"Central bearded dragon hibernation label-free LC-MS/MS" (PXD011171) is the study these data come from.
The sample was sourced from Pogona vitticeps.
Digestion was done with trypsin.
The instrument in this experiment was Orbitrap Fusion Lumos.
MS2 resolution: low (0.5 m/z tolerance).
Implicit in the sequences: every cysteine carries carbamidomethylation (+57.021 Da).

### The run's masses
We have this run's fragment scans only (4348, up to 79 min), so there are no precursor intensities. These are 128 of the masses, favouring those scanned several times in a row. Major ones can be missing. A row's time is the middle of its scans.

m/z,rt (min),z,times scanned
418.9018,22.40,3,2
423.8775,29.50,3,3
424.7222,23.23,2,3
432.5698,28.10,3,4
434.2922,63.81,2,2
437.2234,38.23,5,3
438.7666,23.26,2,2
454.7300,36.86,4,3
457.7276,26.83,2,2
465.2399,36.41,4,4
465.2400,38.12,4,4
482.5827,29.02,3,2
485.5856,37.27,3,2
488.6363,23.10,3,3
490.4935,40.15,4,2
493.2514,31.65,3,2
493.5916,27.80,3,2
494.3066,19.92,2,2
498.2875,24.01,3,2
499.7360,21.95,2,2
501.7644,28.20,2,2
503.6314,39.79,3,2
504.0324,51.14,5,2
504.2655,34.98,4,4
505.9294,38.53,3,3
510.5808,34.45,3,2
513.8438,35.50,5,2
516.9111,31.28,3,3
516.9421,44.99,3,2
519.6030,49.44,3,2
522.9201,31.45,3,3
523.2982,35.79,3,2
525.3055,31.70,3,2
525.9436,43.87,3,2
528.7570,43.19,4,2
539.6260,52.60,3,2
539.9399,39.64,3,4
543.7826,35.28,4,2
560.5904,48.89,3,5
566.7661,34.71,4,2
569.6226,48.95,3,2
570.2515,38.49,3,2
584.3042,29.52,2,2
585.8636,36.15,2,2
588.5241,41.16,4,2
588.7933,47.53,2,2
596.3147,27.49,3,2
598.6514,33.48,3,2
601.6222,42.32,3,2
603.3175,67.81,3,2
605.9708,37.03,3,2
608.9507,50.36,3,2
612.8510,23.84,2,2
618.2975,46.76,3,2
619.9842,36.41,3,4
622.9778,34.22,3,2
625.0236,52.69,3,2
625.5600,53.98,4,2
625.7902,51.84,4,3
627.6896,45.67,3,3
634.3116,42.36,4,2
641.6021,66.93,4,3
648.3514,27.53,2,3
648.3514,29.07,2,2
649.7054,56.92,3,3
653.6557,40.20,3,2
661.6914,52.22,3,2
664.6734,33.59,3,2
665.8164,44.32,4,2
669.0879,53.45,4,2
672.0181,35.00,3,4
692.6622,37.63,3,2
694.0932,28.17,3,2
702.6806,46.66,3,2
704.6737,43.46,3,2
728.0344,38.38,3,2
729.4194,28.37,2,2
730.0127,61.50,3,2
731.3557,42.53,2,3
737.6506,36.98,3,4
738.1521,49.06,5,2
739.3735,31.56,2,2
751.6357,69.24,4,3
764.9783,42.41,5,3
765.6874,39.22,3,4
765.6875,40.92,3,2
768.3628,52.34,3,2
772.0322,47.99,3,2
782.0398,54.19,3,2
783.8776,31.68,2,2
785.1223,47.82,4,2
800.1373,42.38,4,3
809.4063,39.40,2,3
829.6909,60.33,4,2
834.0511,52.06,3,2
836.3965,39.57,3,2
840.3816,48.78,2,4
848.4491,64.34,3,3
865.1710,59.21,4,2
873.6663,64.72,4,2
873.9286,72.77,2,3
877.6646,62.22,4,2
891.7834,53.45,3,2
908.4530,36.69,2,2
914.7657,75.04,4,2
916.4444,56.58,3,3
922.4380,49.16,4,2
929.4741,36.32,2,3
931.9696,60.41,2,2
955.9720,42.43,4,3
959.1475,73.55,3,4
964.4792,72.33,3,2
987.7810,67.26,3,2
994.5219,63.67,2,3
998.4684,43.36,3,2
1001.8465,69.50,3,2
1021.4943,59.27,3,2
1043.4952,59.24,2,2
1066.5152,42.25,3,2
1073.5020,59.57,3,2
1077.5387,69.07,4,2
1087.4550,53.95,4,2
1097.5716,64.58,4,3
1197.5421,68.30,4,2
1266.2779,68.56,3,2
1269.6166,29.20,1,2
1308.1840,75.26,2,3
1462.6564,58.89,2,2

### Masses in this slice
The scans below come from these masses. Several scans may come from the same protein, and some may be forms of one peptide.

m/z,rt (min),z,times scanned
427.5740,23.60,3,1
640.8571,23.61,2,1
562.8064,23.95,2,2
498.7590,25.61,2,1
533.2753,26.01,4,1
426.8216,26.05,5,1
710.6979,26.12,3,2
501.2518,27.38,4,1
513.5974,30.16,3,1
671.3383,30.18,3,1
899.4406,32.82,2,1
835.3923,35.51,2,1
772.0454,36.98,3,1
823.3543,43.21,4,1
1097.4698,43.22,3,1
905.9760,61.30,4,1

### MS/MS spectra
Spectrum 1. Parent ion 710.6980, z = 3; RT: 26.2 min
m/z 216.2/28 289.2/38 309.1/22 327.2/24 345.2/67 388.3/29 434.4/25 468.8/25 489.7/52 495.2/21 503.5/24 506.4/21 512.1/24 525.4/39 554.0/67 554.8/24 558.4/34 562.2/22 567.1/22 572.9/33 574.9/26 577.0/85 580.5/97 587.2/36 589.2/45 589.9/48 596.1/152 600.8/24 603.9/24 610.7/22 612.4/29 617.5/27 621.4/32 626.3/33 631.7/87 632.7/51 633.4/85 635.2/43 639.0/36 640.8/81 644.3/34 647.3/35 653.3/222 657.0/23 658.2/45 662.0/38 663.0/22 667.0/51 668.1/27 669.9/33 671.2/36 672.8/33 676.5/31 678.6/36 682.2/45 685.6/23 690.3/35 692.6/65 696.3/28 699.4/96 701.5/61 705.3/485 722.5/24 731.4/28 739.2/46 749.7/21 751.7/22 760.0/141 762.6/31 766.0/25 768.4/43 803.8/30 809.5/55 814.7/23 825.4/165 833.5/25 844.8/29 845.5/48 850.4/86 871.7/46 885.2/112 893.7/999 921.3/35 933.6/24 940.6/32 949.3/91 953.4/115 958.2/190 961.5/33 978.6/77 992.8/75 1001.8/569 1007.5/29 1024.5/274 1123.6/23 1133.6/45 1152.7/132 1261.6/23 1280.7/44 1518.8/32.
Rank 1: KSEPAVTHQKAQGDQHVNR (0.99)
Source protein: Sorbin and SH3 domain-containing protein 2 isoform X1 (SORBS2, A0ABM5GIG9)
Fragment assignments:
| m/z | ion |
|---|---|
| 216.2 | b2 |
| 289.2 | y2 |
| 345.2 | b3 |
| 388.3 | y3 |
| 489.7 | b9^2+ |
| 525.4 | y4 |
| 554.0 | b10^2+ |
| 577.0 | y10^2+ |
| 580.5 | b11-H2O^2+ |
| 596.1 | y16^3+ |
| 612.4 | b6 |
| 631.7 | y11-H2O^2+ |
| 640.8 | y11^2+ |
| 653.3 | y5 |
| 760.0 | y13^2+ |
| 768.4 | y6 |
| 809.5 | y14^2+ |
| 825.4 | y7 |
| 850.4 | b8 |
| 893.7 | y16^2+ |
| 949.3 | y17-H2O^2+ or y17-NH3^2+ |
| 953.4 | y8 |
| 958.2 | y17^2+ |
| 1001.8 | y18^2+ |
| 1024.5 | y9 |
| 1152.7 | y10 |
| 1280.7 | y11 |
| 1518.8 | y13 |

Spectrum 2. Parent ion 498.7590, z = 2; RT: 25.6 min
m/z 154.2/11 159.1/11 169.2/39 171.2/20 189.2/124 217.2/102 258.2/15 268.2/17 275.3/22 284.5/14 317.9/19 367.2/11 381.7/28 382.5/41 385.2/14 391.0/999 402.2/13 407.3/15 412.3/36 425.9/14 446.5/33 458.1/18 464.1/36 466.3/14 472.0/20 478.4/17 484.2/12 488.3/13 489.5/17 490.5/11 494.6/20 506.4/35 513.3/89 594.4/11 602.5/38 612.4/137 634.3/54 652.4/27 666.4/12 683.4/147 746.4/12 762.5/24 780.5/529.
Rank 1: SEPAVTHQK (0.99)
Source protein: Sorbin and SH3 domain-containing protein 2 isoform X1 (SORBS2, A0ABM5GIG9)
Fragment assignments:
| m/z | ion |
|---|---|
| 189.2 | a2 |
| 217.2 | b2 |
| 275.3 | y2 |
| 391.0 | y7^2+ |
| 412.3 | y3 |
| 446.5 | y8-H2O^2+ |
| 513.3 | y4 |
| 612.4 | y5 |
| 683.4 | y6 |
| 762.5 | y7-H2O |
| 780.5 | y7 |

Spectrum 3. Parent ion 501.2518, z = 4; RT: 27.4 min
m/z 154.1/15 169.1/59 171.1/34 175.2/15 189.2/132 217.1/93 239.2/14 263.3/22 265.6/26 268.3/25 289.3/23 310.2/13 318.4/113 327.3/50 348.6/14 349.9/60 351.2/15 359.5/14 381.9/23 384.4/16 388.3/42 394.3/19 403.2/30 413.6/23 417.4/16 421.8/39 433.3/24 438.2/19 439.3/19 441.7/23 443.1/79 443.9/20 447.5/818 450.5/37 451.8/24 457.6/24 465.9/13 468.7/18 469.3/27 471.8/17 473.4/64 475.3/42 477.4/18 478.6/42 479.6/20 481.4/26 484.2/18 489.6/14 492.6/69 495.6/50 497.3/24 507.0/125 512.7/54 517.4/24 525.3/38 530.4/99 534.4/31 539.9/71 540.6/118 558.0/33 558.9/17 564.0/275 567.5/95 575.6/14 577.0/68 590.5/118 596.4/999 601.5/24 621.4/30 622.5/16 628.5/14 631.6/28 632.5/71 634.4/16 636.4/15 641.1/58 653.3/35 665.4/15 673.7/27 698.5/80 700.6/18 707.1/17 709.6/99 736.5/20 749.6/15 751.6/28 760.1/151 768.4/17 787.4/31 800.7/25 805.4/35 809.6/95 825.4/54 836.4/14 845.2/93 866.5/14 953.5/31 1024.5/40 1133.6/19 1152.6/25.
Against scan 1, this peptide measures about 128.09 Da lighter. Recurring here: scan 1's y8, y9, y10, y10^2+, y11^2+, y13^2+, y14^2+ and y16^3+. Moved by the same mass: that scan's b3 to 217.1 (b2 here).
Rank 1: SEPAVTHQKAQGDQHVNR (0.99)
Source protein: Sorbin and SH3 domain-containing protein 2 isoform X1 (SORBS2, A0ABM5GIG9)
Fragment assignments:
| m/z | ion |
|---|---|
| 189.2 | a2 |
| 217.1 | b2 |
| 289.3 | y2 |
| 388.3 | y3 |
| 507.0 | y13^3+ |
| 512.7 | y9^2+ |
| 564.0 | y15^3+ |
| 577.0 | y10^2+ |
| 596.4 | y16^3+ |
| 641.1 | y11^2+ |
| 653.3 | y5 |
| 709.6 | y12^2+ |
| 760.1 | y13^2+ |
| 809.6 | y14^2+ |
| 825.4 | y7 |
| 845.2 | y15^2+ |
| 953.5 | y8 |
| 1024.5 | y9 |
| 1152.6 | y10 |

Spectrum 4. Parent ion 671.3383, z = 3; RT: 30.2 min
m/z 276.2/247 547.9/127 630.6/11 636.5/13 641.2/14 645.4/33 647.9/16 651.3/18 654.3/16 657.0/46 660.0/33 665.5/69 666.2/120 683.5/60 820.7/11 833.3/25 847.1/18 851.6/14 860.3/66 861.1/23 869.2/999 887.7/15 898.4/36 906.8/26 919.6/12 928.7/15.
Rank 1: AQGDQHVNRTSLGRTDTR (0.90)
Source protein: Sorbin and SH3 domain-containing protein 2 isoform X1 (SORBS2, A0ABM5GIG9)
Fragment assignments:
| m/z | ion |
|---|---|
| 276.2 | y2 |
| 547.9 | y14^3+ |
| 645.4 | b12-H2O^2+ |
| 665.5 | precursor-H2O^3+ |
| 833.3 | b8-NH3 |
| 869.2 | b16^2+ |
| 906.8 | y16^2+ |

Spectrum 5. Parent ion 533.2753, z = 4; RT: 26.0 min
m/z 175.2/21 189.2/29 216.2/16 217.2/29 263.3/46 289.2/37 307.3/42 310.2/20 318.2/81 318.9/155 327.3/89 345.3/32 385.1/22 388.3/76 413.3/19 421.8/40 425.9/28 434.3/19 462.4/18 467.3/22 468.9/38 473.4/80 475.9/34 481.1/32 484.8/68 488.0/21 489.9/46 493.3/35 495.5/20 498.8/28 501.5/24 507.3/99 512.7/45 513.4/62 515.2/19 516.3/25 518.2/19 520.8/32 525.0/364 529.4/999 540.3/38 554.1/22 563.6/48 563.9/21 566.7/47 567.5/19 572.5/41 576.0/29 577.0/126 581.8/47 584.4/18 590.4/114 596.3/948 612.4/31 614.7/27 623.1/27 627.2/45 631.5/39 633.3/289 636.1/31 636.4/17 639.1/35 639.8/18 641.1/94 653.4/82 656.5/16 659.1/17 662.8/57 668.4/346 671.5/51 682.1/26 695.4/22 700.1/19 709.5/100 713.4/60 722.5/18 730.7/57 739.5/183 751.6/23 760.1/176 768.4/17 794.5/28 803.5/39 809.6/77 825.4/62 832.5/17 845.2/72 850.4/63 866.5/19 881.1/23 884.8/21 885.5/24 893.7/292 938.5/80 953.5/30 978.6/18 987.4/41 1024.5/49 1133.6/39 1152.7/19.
Same neutral mass as scan 1, at another charge and at about the same time. Recurring here: scan 1's y9, y10, y10^2+, y11^2+, y13^2+, y14^2+, y16^2+ and y16^3+.
Rank 1: KSEPAVTHQKAQGDQHVNR (0.99)
Source protein: Sorbin and SH3 domain-containing protein 2 isoform X1 (SORBS2, A0ABM5GIG9)
Fragment assignments:
| m/z | ion |
|---|---|
| 175.2 | y1 |
| 289.2 | y2 |
| 345.3 | b3 |
| 388.3 | y3 |
| 489.9 | b9^2+ |
| 507.3 | y4-H2O or y13^3+ |
| 513.4 | b5 |
| 525.0 | y4 |
| 554.1 | b10^2+ |
| 577.0 | y10^2+ |
| 596.3 | y16^3+ |
| 612.4 | b6 |
| 633.3 | y17-H2O^3+ |
| 641.1 | y11^2+ |
| 653.4 | y5 |
| 668.4 | y18^3+ |
| 682.1 | b13^2+ |
| 709.5 | y12^2+ |
| 713.4 | b7 |
| 739.5 | b14^2+ |
| 760.1 | y13^2+ |
| 803.5 | b15^2+ |
| 809.6 | y14^2+ |
| 825.4 | y7 |
| 845.2 | y15^2+ |
| 850.4 | b8 |
| 893.7 | y16^2+ |
| 953.5 | y8 |
| 978.6 | b9 |
| 1024.5 | y9 |
| 1152.7 | y10 |

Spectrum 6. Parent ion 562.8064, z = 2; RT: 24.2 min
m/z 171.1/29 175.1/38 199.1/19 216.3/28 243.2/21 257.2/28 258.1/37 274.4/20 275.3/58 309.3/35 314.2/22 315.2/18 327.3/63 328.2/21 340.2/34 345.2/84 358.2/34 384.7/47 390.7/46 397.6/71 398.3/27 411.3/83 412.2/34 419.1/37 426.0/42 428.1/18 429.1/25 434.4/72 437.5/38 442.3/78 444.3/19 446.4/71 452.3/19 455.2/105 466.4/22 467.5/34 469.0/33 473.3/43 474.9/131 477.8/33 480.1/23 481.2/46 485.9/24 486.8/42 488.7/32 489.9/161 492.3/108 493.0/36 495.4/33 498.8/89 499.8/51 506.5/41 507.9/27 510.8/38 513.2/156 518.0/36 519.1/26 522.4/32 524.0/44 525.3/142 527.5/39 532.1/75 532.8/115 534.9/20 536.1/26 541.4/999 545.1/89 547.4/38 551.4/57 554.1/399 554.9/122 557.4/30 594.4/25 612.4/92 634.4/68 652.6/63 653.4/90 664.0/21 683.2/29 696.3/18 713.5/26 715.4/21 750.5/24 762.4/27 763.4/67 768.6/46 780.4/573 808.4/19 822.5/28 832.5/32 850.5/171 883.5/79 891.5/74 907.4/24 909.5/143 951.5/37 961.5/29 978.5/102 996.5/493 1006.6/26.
Compared with scan 2, the neutral mass is about 128.09 Da heavier. Shared peaks include scan 2's y2, y3 and y7. Shifted by that mass, divided by the ion's charge: that scan's b2 to 345.2 (b3 here), y7^2+ to 455.2 (y8^2+ here).
Rank 1: KSEPAVTHQK (0.99)
Source protein: Sorbin and SH3 domain-containing protein 2 isoform X1 (SORBS2, A0ABM5GIG9)
Fragment assignments:
| m/z | ion |
|---|---|
| 199.1 | b2-NH3 |
| 258.1 | y2-NH3 |
| 275.3 | y2 |
| 345.2 | b3 |
| 412.2 | y3 |
| 442.3 | b4 |
| 455.2 | y8^2+ |
| 489.9 | b9^2+ or y9-H2O^2+ |
| 498.8 | y9^2+ |
| 513.2 | b5 or y4 |
| 554.1 | precursor-H2O^2+ |
| 612.4 | y5 or b6 |
| 713.5 | b7 |
| 762.4 | y7-H2O |
| 763.4 | y7-NH3 |
| 780.4 | y7 |
| 832.5 | b8-H2O |
| 850.5 | b8 |
| 891.5 | y8-H2O |
| 909.5 | y8 |
| 961.5 | b9-NH3 |
| 978.5 | b9 |
| 996.5 | y9 |

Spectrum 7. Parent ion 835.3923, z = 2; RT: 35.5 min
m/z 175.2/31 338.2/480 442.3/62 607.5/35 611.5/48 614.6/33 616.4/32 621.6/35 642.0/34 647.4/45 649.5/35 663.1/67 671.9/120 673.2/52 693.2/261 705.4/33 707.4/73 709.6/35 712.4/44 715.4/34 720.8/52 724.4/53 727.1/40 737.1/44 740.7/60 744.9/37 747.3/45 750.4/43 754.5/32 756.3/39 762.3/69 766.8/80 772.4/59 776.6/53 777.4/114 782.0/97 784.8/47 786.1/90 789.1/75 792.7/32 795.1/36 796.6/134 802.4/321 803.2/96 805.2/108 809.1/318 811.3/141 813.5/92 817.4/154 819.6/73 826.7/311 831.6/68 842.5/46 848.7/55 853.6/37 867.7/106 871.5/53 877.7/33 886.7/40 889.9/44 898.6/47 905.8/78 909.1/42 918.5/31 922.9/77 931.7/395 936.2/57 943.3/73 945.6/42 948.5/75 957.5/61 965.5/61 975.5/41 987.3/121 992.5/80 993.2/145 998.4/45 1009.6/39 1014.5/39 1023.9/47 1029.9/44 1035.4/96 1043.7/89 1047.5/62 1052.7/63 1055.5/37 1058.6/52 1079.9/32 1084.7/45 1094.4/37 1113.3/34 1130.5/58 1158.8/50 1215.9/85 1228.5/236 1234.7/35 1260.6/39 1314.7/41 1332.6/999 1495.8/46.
Rank 1: GLDRPSSSASTASDYR (0.99)
Source protein: Sorbin and SH3 domain-containing protein 2 isoform X1 (SORBS2, A0ABM5GIG9)
Fragment assignments:
| m/z | ion |
|---|---|
| 175.2 | y1 |
| 338.2 | y2 |
| 442.3 | b4 |
| 693.2 | y13^2+ |
| 712.4 | y6 |
| 826.7 | precursor-H2O^2+ |
| 871.5 | b9 |
| 957.5 | y9 |
| 1130.5 | b12 |
| 1228.5 | y12 |
| 1314.7 | b14-H2O |
| 1332.6 | b14 |
| 1495.8 | b15 |

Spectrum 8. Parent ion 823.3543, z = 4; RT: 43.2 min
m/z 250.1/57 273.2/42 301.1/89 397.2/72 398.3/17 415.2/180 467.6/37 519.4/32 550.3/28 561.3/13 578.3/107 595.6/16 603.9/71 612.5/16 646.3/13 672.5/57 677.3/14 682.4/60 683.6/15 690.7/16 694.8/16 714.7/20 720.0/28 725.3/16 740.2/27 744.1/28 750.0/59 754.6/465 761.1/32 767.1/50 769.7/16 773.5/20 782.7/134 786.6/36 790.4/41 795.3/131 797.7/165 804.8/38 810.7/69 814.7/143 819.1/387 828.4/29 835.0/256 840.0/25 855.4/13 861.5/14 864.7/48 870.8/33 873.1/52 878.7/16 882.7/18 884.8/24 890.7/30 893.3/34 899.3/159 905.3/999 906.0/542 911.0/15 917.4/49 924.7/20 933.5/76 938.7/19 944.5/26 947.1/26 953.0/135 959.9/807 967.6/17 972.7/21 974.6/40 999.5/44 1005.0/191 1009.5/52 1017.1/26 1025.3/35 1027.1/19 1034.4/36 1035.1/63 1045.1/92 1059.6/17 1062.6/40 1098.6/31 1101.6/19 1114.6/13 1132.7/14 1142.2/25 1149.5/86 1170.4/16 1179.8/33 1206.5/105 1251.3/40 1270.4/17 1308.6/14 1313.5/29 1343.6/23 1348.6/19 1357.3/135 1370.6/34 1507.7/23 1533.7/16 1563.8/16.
Rank 1: NYHYPDGYGRPYEDGYHGSEHNYGSLSR (0.99)
Source protein: Catenin delta-1 isoform X1 (CTNND1, A0A6J0TII9)
Fragment assignments:
| m/z | ion |
|---|---|
| 250.1 | a2 |
| 397.2 | b3-H2O |
| 398.3 | b3-H2O iso1 |
| 415.2 | b3 |
| 519.4 | y5 |
| 550.3 | a4 |
| 578.3 | b4 |
| 672.5 | y12^2+ |
| 682.4 | y6 |
| 683.6 | y6 iso1 |
| 782.7 | y14^2+ |
| 790.4 | b6 |
| 819.1 | precursor-H2O^4+ |
| 840.0 | y15^2+ |
| 905.3 | y24^3+ |
| 933.5 | y8 |
| 974.6 | b16^2+ |
| 1149.5 | y10 |
| 1206.5 | y11 or b10-NH3 |
| 1251.3 | y22^2+ |
| 1343.6 | y12 |
| 1357.3 | y24^2+ |

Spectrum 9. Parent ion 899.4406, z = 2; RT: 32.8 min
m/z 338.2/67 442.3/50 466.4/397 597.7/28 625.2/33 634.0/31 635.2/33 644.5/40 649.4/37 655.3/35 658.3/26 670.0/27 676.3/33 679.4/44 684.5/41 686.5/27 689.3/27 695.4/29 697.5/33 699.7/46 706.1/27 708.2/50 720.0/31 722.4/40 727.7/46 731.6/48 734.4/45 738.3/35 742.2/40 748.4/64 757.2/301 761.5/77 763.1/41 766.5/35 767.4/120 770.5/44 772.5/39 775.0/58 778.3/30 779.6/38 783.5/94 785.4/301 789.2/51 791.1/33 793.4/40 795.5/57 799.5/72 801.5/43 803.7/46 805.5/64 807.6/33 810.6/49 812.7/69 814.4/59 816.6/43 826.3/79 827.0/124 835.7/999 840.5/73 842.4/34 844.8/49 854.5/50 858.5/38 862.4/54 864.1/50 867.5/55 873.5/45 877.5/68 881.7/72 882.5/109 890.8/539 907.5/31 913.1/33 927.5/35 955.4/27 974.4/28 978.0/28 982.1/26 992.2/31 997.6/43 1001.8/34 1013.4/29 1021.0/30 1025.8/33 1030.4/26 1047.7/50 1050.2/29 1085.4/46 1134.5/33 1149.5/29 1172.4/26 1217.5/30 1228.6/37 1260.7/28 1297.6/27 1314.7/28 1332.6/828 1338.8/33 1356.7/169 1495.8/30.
Compared with scan 7, the neutral mass is about 128.10 Da heavier. Shared peaks include that scan's b4 and b14. Shifted by that mass, divided by the ion's charge: scan 7's y2 to 466.4 (y3 here), y6 to 840.5 (y7 here), y12 to 1356.7 (y13 here), y13^2+ to 757.2 (y14^2+ here).
Rank 1: GLDRPSSSASTASDYRK (0.99)
Source protein: Sorbin and SH3 domain-containing protein 2 isoform X1 (SORBS2, A0ABM5GIG9)
Fragment assignments:
| m/z | ion |
|---|---|
| 442.3 | b4 |
| 466.4 | y3 |
| 695.4 | b7-H2O |
| 722.4 | y6-NH3 |
| 757.2 | y14^2+ |
| 783.5 | b8-NH3 |
| 840.5 | y7 |
| 854.5 | b9-NH3 |
| 890.8 | precursor-H2O^2+ |
| 927.5 | y8 |
| 1217.5 | b13 |
| 1314.7 | b14-H2O |
| 1332.6 | b14 |
| 1338.8 | y13-H2O |
| 1356.7 | y13 |

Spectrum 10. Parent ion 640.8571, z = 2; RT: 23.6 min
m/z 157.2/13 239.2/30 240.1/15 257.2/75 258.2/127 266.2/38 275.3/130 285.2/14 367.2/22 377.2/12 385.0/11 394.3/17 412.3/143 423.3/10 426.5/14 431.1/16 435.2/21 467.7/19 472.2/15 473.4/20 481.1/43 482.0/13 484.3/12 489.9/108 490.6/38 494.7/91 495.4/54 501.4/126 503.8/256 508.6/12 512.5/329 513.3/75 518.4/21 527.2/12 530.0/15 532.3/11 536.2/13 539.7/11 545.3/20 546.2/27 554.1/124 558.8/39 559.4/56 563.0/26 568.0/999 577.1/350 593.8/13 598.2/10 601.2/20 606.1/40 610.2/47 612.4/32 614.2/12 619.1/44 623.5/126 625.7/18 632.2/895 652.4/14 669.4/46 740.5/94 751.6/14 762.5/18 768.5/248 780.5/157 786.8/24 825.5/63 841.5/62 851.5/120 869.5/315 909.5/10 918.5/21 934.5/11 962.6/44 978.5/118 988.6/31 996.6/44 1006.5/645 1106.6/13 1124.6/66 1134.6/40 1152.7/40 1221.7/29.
Compared with scan 6, this peptide measures about 156.10 Da heavier. Recurring here: that scan's y2, y3, y7 and y9. Shifted by that mass: scan 6's b3 to 501.4 (b4 here), b7 to 869.5 (b8 here), b8 to 1006.5 (b9 here), b9 to 1134.6 (b10 here).
Rank 1: RKSEPAVTHQK (0.99)
Source protein: Sorbin and SH3 domain-containing protein 2 isoform X1 (SORBS2, A0ABM5GIG9)
Fragment assignments:
| m/z | ion |
|---|---|
| 258.2 | y2-NH3 |
| 275.3 | y2 |
| 412.3 | y3 |
| 489.9 | y9-H2O^2+ |
| 495.4 | y4-H2O |
| 501.4 | b4 |
| 503.8 | b9^2+ |
| 513.3 | y4 |
| 554.1 | y10-H2O^2+ |
| 563.0 | y10^2+ |
| 568.0 | b10^2+ |
| 612.4 | y5 |
| 632.2 | precursor-H2O^2+ |
| 669.4 | b6 |
| 740.5 | a7 |
| 768.5 | b7 |
| 780.5 | y7 |
| 841.5 | a8 |
| 851.5 | b8-H2O |
| 869.5 | b8 |
| 978.5 | y9-H2O |
| 988.6 | b9-H2O |
| 996.6 | y9 |
| 1006.5 | b9 |
| 1124.6 | y10 |
| 1134.6 | b10 |

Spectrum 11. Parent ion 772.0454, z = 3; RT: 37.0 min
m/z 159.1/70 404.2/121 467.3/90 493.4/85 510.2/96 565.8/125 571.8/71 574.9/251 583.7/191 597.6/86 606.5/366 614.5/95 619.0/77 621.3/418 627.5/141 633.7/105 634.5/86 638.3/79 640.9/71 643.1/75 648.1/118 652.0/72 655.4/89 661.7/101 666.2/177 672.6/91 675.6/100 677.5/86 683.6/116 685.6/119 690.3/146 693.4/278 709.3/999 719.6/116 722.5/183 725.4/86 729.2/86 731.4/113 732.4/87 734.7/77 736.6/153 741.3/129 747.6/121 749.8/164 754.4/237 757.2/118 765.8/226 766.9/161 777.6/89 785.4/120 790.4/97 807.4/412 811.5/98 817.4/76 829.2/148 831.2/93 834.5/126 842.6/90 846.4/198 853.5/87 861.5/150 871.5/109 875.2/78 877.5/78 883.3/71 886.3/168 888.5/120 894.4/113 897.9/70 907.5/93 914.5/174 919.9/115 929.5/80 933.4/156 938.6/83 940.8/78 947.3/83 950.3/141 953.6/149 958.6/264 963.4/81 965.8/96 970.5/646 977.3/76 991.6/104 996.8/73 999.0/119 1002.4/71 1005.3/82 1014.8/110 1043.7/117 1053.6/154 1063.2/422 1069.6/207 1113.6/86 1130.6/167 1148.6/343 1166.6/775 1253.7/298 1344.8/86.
Rank 1: NIHQQPQSQSPVYNSSASVSR (0.99)
Source protein: Paxillin isoform X1 (PXN, A0ABM5F2Q2)
Fragment assignments:
| m/z | ion |
|---|---|
| 404.2 | y8^2+ |
| 467.3 | b8^2+ |
| 493.4 | b4 |
| 565.8 | b10-H2O^2+ |
| 574.9 | b10^2+ or y11-H2O^2+ |
| 606.5 | y6 |
| 614.5 | b11-H2O^2+ |
| 621.3 | b5 |
| 627.5 | y12^2+ |
| 693.4 | y7 |
| 754.4 | b13^2+ |
| 807.4 | y8 |
| 811.5 | b14^2+ |
| 846.4 | b7 |
| 970.5 | y9 |
| 1069.6 | y10 |
| 1130.6 | b10-H2O |
| 1148.6 | b10 |
| 1166.6 | y11 |
| 1253.7 | y12 |

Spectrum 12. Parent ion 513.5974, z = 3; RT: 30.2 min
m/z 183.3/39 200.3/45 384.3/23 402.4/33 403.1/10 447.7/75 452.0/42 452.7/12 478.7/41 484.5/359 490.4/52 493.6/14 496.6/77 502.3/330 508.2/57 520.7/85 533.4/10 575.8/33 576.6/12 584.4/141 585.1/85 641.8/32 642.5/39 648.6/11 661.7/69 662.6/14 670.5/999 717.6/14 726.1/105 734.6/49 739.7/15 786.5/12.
Rank 1: AQGDQHVNRTSLGR (0.99)
Source protein: Sorbin and SH3 domain-containing protein 2 isoform X1 (SORBS2, A0ABM5GIG9)
Fragment assignments:
| m/z | ion |
|---|---|
| 200.3 | b2 |
| 402.4 | y7^2+ |
| 452.0 | y8^2+ |
| 520.7 | y9^2+ |
| 584.4 | y10^2+ |
| 641.8 | y11^2+ |
| 670.5 | y12^2+ |
| 734.6 | y13^2+ |

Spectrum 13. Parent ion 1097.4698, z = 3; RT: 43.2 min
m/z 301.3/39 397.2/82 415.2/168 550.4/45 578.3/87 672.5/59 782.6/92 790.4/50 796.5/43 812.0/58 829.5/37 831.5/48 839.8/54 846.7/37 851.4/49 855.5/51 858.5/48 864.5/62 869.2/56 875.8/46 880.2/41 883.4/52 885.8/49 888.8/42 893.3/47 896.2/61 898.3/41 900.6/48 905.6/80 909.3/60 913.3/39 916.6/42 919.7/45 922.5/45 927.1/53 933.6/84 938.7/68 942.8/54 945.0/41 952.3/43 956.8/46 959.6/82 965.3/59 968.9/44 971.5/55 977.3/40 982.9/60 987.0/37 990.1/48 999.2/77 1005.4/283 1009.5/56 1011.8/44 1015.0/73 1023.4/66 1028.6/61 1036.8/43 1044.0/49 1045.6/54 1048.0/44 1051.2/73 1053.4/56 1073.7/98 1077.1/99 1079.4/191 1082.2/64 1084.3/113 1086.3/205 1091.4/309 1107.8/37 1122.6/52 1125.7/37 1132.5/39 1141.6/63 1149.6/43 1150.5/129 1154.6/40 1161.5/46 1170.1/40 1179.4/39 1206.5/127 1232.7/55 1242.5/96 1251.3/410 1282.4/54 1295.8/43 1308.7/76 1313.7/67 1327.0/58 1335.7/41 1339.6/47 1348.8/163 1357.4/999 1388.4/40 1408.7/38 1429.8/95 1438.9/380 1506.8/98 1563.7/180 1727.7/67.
Same neutral mass as scan 8, at another charge and at about the same time. The peaks in common include scan 8's b3, b4, b6, y8, y10, y14^2+, y22^2+ and y24^2+.
Rank 1: NYHYPDGYGRPYEDGYHGSEHNYGSLSR (0.90)
Source protein: Catenin delta-1 isoform X1 (CTNND1, A0A6J0TII9)
Fragment assignments:
| m/z | ion |
|---|---|
| 397.2 | b3-H2O |
| 415.2 | b3 |
| 578.3 | b4 |
| 782.6 | y14^2+ |
| 790.4 | b6 |
| 796.5 | y7 |
| 933.6 | y8 |
| 959.6 | y25^3+ |
| 1005.4 | y26^3+ |
| 1091.4 | precursor-H2O^3+ |
| 1149.6 | y10 |
| 1206.5 | y11 |
| 1242.5 | y22-NH3^2+ or y22-H2O^2+ |
| 1251.3 | y22^2+ |
| 1308.7 | y23^2+ |
| 1357.4 | y24^2+ |
| 1429.8 | y25-H2O^2+ |
| 1438.9 | y25^2+ |
| 1506.8 | y13 |
| 1563.7 | y14 |
| 1727.7 | b14 |

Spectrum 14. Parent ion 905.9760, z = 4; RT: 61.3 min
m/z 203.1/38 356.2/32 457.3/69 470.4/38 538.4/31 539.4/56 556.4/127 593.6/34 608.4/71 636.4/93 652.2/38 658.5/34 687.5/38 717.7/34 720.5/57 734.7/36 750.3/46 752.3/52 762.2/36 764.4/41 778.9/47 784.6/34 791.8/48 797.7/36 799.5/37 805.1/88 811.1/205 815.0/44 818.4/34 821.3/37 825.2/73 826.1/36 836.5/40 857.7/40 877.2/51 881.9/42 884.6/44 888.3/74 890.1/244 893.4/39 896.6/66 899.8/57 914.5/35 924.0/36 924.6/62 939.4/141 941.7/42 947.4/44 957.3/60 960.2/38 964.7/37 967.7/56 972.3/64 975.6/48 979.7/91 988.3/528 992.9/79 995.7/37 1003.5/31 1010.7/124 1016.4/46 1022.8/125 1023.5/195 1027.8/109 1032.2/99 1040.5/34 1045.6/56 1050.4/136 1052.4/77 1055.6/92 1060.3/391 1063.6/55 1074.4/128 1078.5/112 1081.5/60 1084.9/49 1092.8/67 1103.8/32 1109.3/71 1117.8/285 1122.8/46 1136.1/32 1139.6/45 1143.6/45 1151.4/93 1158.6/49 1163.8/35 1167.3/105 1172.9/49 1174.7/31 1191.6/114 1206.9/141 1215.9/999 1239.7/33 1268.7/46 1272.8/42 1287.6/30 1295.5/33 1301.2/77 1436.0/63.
Rank 1: TVQQVPVGPDGLPVDGSPVPNNYIQTIDRNFRK (0.90)
Source protein: Catenin delta-1 isoform X1 (CTNND1, A0A6J0TII9)
Fragment assignments:
| m/z | ion |
|---|---|
| 457.3 | b4 |
| 556.4 | b5 |
| 636.4 | b6-NH3 |
| 720.5 | y5 |
| 811.1 | y21^3+ |
| 890.1 | y14^2+ |
| 939.4 | y15^2+ |
| 988.3 | y16^2+ |
| 1003.5 | b10-H2O |
| 1022.8 | y28^3+ or y17-H2O^2+ |
| 1027.8 | b21^2+ |
| 1055.6 | y29^3+ |
| 1060.3 | y18^2+ |
| 1078.5 | b11 |
| 1117.8 | y19^2+ |
| 1167.3 | y20^2+ |
| 1191.6 | b12 |
| 1206.9 | y21-H2O^2+ |
| 1215.9 | y21^2+ |

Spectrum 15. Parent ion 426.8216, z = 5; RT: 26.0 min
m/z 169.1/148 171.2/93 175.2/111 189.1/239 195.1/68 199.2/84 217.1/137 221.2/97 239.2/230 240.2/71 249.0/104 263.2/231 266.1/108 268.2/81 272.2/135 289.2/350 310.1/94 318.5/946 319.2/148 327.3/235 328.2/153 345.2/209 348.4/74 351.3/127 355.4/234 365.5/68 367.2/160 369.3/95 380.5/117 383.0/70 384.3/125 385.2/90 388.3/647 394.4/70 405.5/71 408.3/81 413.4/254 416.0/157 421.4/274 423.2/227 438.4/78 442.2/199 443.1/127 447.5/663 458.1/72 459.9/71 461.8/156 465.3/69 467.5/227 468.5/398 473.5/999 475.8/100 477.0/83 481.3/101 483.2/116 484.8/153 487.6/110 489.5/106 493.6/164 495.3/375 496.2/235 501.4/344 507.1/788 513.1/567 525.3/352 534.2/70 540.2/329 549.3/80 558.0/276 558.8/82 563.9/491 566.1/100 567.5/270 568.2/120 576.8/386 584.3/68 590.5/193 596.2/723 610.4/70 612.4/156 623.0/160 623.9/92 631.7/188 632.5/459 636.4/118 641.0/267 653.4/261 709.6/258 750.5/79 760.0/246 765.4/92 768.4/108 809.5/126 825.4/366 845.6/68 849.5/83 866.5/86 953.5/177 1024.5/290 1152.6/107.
Same neutral mass as scan 5, at another charge and at about the same time. Recurring here: scan 5's y9, y10, y10^2+, y11^2+, y12^2+, y13^2+, y14^2+ and y16^3+.
Rank 1: KSEPAVTHQKAQGDQHVNR (0.99)
Source protein: Sorbin and SH3 domain-containing protein 2 isoform X1 (SORBS2, A0ABM5GIG9)
Fragment assignments:
| m/z | ion |
|---|---|
| 175.2 | y1 |
| 263.2 | y4^2+ |
| 289.2 | y2 |
| 345.2 | b3 |
| 388.3 | y3 |
| 413.4 | y7^2+ |
| 423.2 | precursor-H2O^5+ |
| 442.2 | b4 |
| 473.5 | y12^3+ |
| 507.1 | y13^3+ |
| 513.1 | y9^2+ or b5 |
| 525.3 | y4 |
| 540.2 | y14^3+ |
| 563.9 | y15^3+ |
| 576.8 | y10^2+ |
| 584.3 | a6 |
| 596.2 | y16^3+ |
| 612.4 | b6 |
| 641.0 | y11^2+ |
| 653.4 | y5 |
| 709.6 | y12^2+ |
| 750.5 | y6-H2O |
| 760.0 | y13^2+ |
| 768.4 | y6 |
| 809.5 | y14^2+ |
| 825.4 | y7 |
| 953.5 | y8 |
| 1024.5 | y9 |
| 1152.6 | y10 |

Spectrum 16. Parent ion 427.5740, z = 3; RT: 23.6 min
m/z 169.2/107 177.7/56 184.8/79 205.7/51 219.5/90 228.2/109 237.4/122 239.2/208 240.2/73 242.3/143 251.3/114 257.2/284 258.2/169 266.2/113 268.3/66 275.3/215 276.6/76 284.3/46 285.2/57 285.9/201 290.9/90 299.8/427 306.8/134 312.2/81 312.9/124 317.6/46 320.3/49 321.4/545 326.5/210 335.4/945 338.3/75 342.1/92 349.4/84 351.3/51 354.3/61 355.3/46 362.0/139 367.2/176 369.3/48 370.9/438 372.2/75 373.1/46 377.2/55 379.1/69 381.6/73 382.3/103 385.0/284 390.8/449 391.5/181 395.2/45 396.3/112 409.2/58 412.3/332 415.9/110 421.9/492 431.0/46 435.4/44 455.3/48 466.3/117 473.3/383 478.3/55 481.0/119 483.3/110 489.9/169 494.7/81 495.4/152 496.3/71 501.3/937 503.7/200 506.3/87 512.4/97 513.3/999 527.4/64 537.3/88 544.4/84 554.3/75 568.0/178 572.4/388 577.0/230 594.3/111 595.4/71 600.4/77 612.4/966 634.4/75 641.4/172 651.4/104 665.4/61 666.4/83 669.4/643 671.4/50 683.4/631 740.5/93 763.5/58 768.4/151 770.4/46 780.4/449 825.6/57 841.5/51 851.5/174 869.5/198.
Same neutral mass as scan 10, at another charge and at about the same time. Recurring here: that scan's b7, b8, b10^2+, y2, y3, y4, y5 and y7.
Rank 1: RKSEPAVTHQK (0.99)
Source protein: Sorbin and SH3 domain-containing protein 2 isoform X1 (SORBS2, A0ABM5GIG9)
Fragment assignments:
| m/z | ion |
|---|---|
| 251.3 | b4^2+ |
| 275.3 | y2 |
| 285.2 | b2 |
| 290.9 | b5-H2O^2+ or b8^3+ |
| 299.8 | b5^2+ |
| 306.8 | y5^2+ |
| 335.4 | b6^2+ |
| 385.0 | b7^2+ |
| 390.8 | y7^2+ |
| 395.2 | y3-NH3 |
| 412.3 | y3 |
| 421.9 | precursor-H2O^3+ |
| 435.4 | b8^2+ |
| 455.3 | y8^2+ |
| 483.3 | b4-H2O |
| 501.3 | b4 |
| 513.3 | y4 |
| 568.0 | b10^2+ |
| 612.4 | y5 |
| 651.4 | b6-H2O |
| 665.4 | y6-H2O |
| 666.4 | y6-NH3 |
| 669.4 | b6 |
| 683.4 | y6 |
| 768.4 | b7 |
| 780.4 | y7 |
| 851.5 | b8-H2O |
| 869.5 | b8 |

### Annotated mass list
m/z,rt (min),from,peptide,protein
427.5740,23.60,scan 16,RKSEPAVTHQK,SORBS2
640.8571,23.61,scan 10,RKSEPAVTHQK,SORBS2
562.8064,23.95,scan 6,KSEPAVTHQK,SORBS2
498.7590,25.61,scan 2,SEPAVTHQK,SORBS2
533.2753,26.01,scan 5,KSEPAVTHQKAQGDQHVNR,SORBS2
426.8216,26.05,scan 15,KSEPAVTHQKAQGDQHVNR,SORBS2
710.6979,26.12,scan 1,KSEPAVTHQKAQGDQHVNR,SORBS2
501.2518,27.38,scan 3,SEPAVTHQKAQGDQHVNR,SORBS2
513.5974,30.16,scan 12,AQGDQHVNRTSLGR,SORBS2
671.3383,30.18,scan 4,AQGDQHVNRTSLGRTDTR,SORBS2
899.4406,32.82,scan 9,GLDRPSSSASTASDYRK,SORBS2
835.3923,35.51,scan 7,GLDRPSSSASTASDYR,SORBS2
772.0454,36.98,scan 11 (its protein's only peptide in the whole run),NIHQQPQSQSPVYNSSASVSR,PXN (rests on one peptide)
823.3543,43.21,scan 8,NYHYPDGYGRPYEDGYHGSEHNYGSLSR,CTNND1
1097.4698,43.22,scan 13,NYHYPDGYGRPYEDGYHGSEHNYGSLSR,CTNND1
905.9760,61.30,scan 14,TVQQVPVGPDGLPVDGSPVPNNYIQTIDRNFRK,CTNND1

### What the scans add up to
- Scans 1, 2, 3, 4, 5, 6, 7, 9, 10, 12, 15 and 16: 9 peptides of Sorbin and SH3 domain-containing protein 2 isoform X1 (SORBS2, A0ABM5GIG9). These scans cover residues 751-767 and 769-797 of its 1612 residues.
- Scans 8, 13 and 14: 2 peptides of Catenin delta-1 isoform X1 (CTNND1, A0A6J0TII9). These scans cover residues 154-186 and 207-234 of its 950 residues.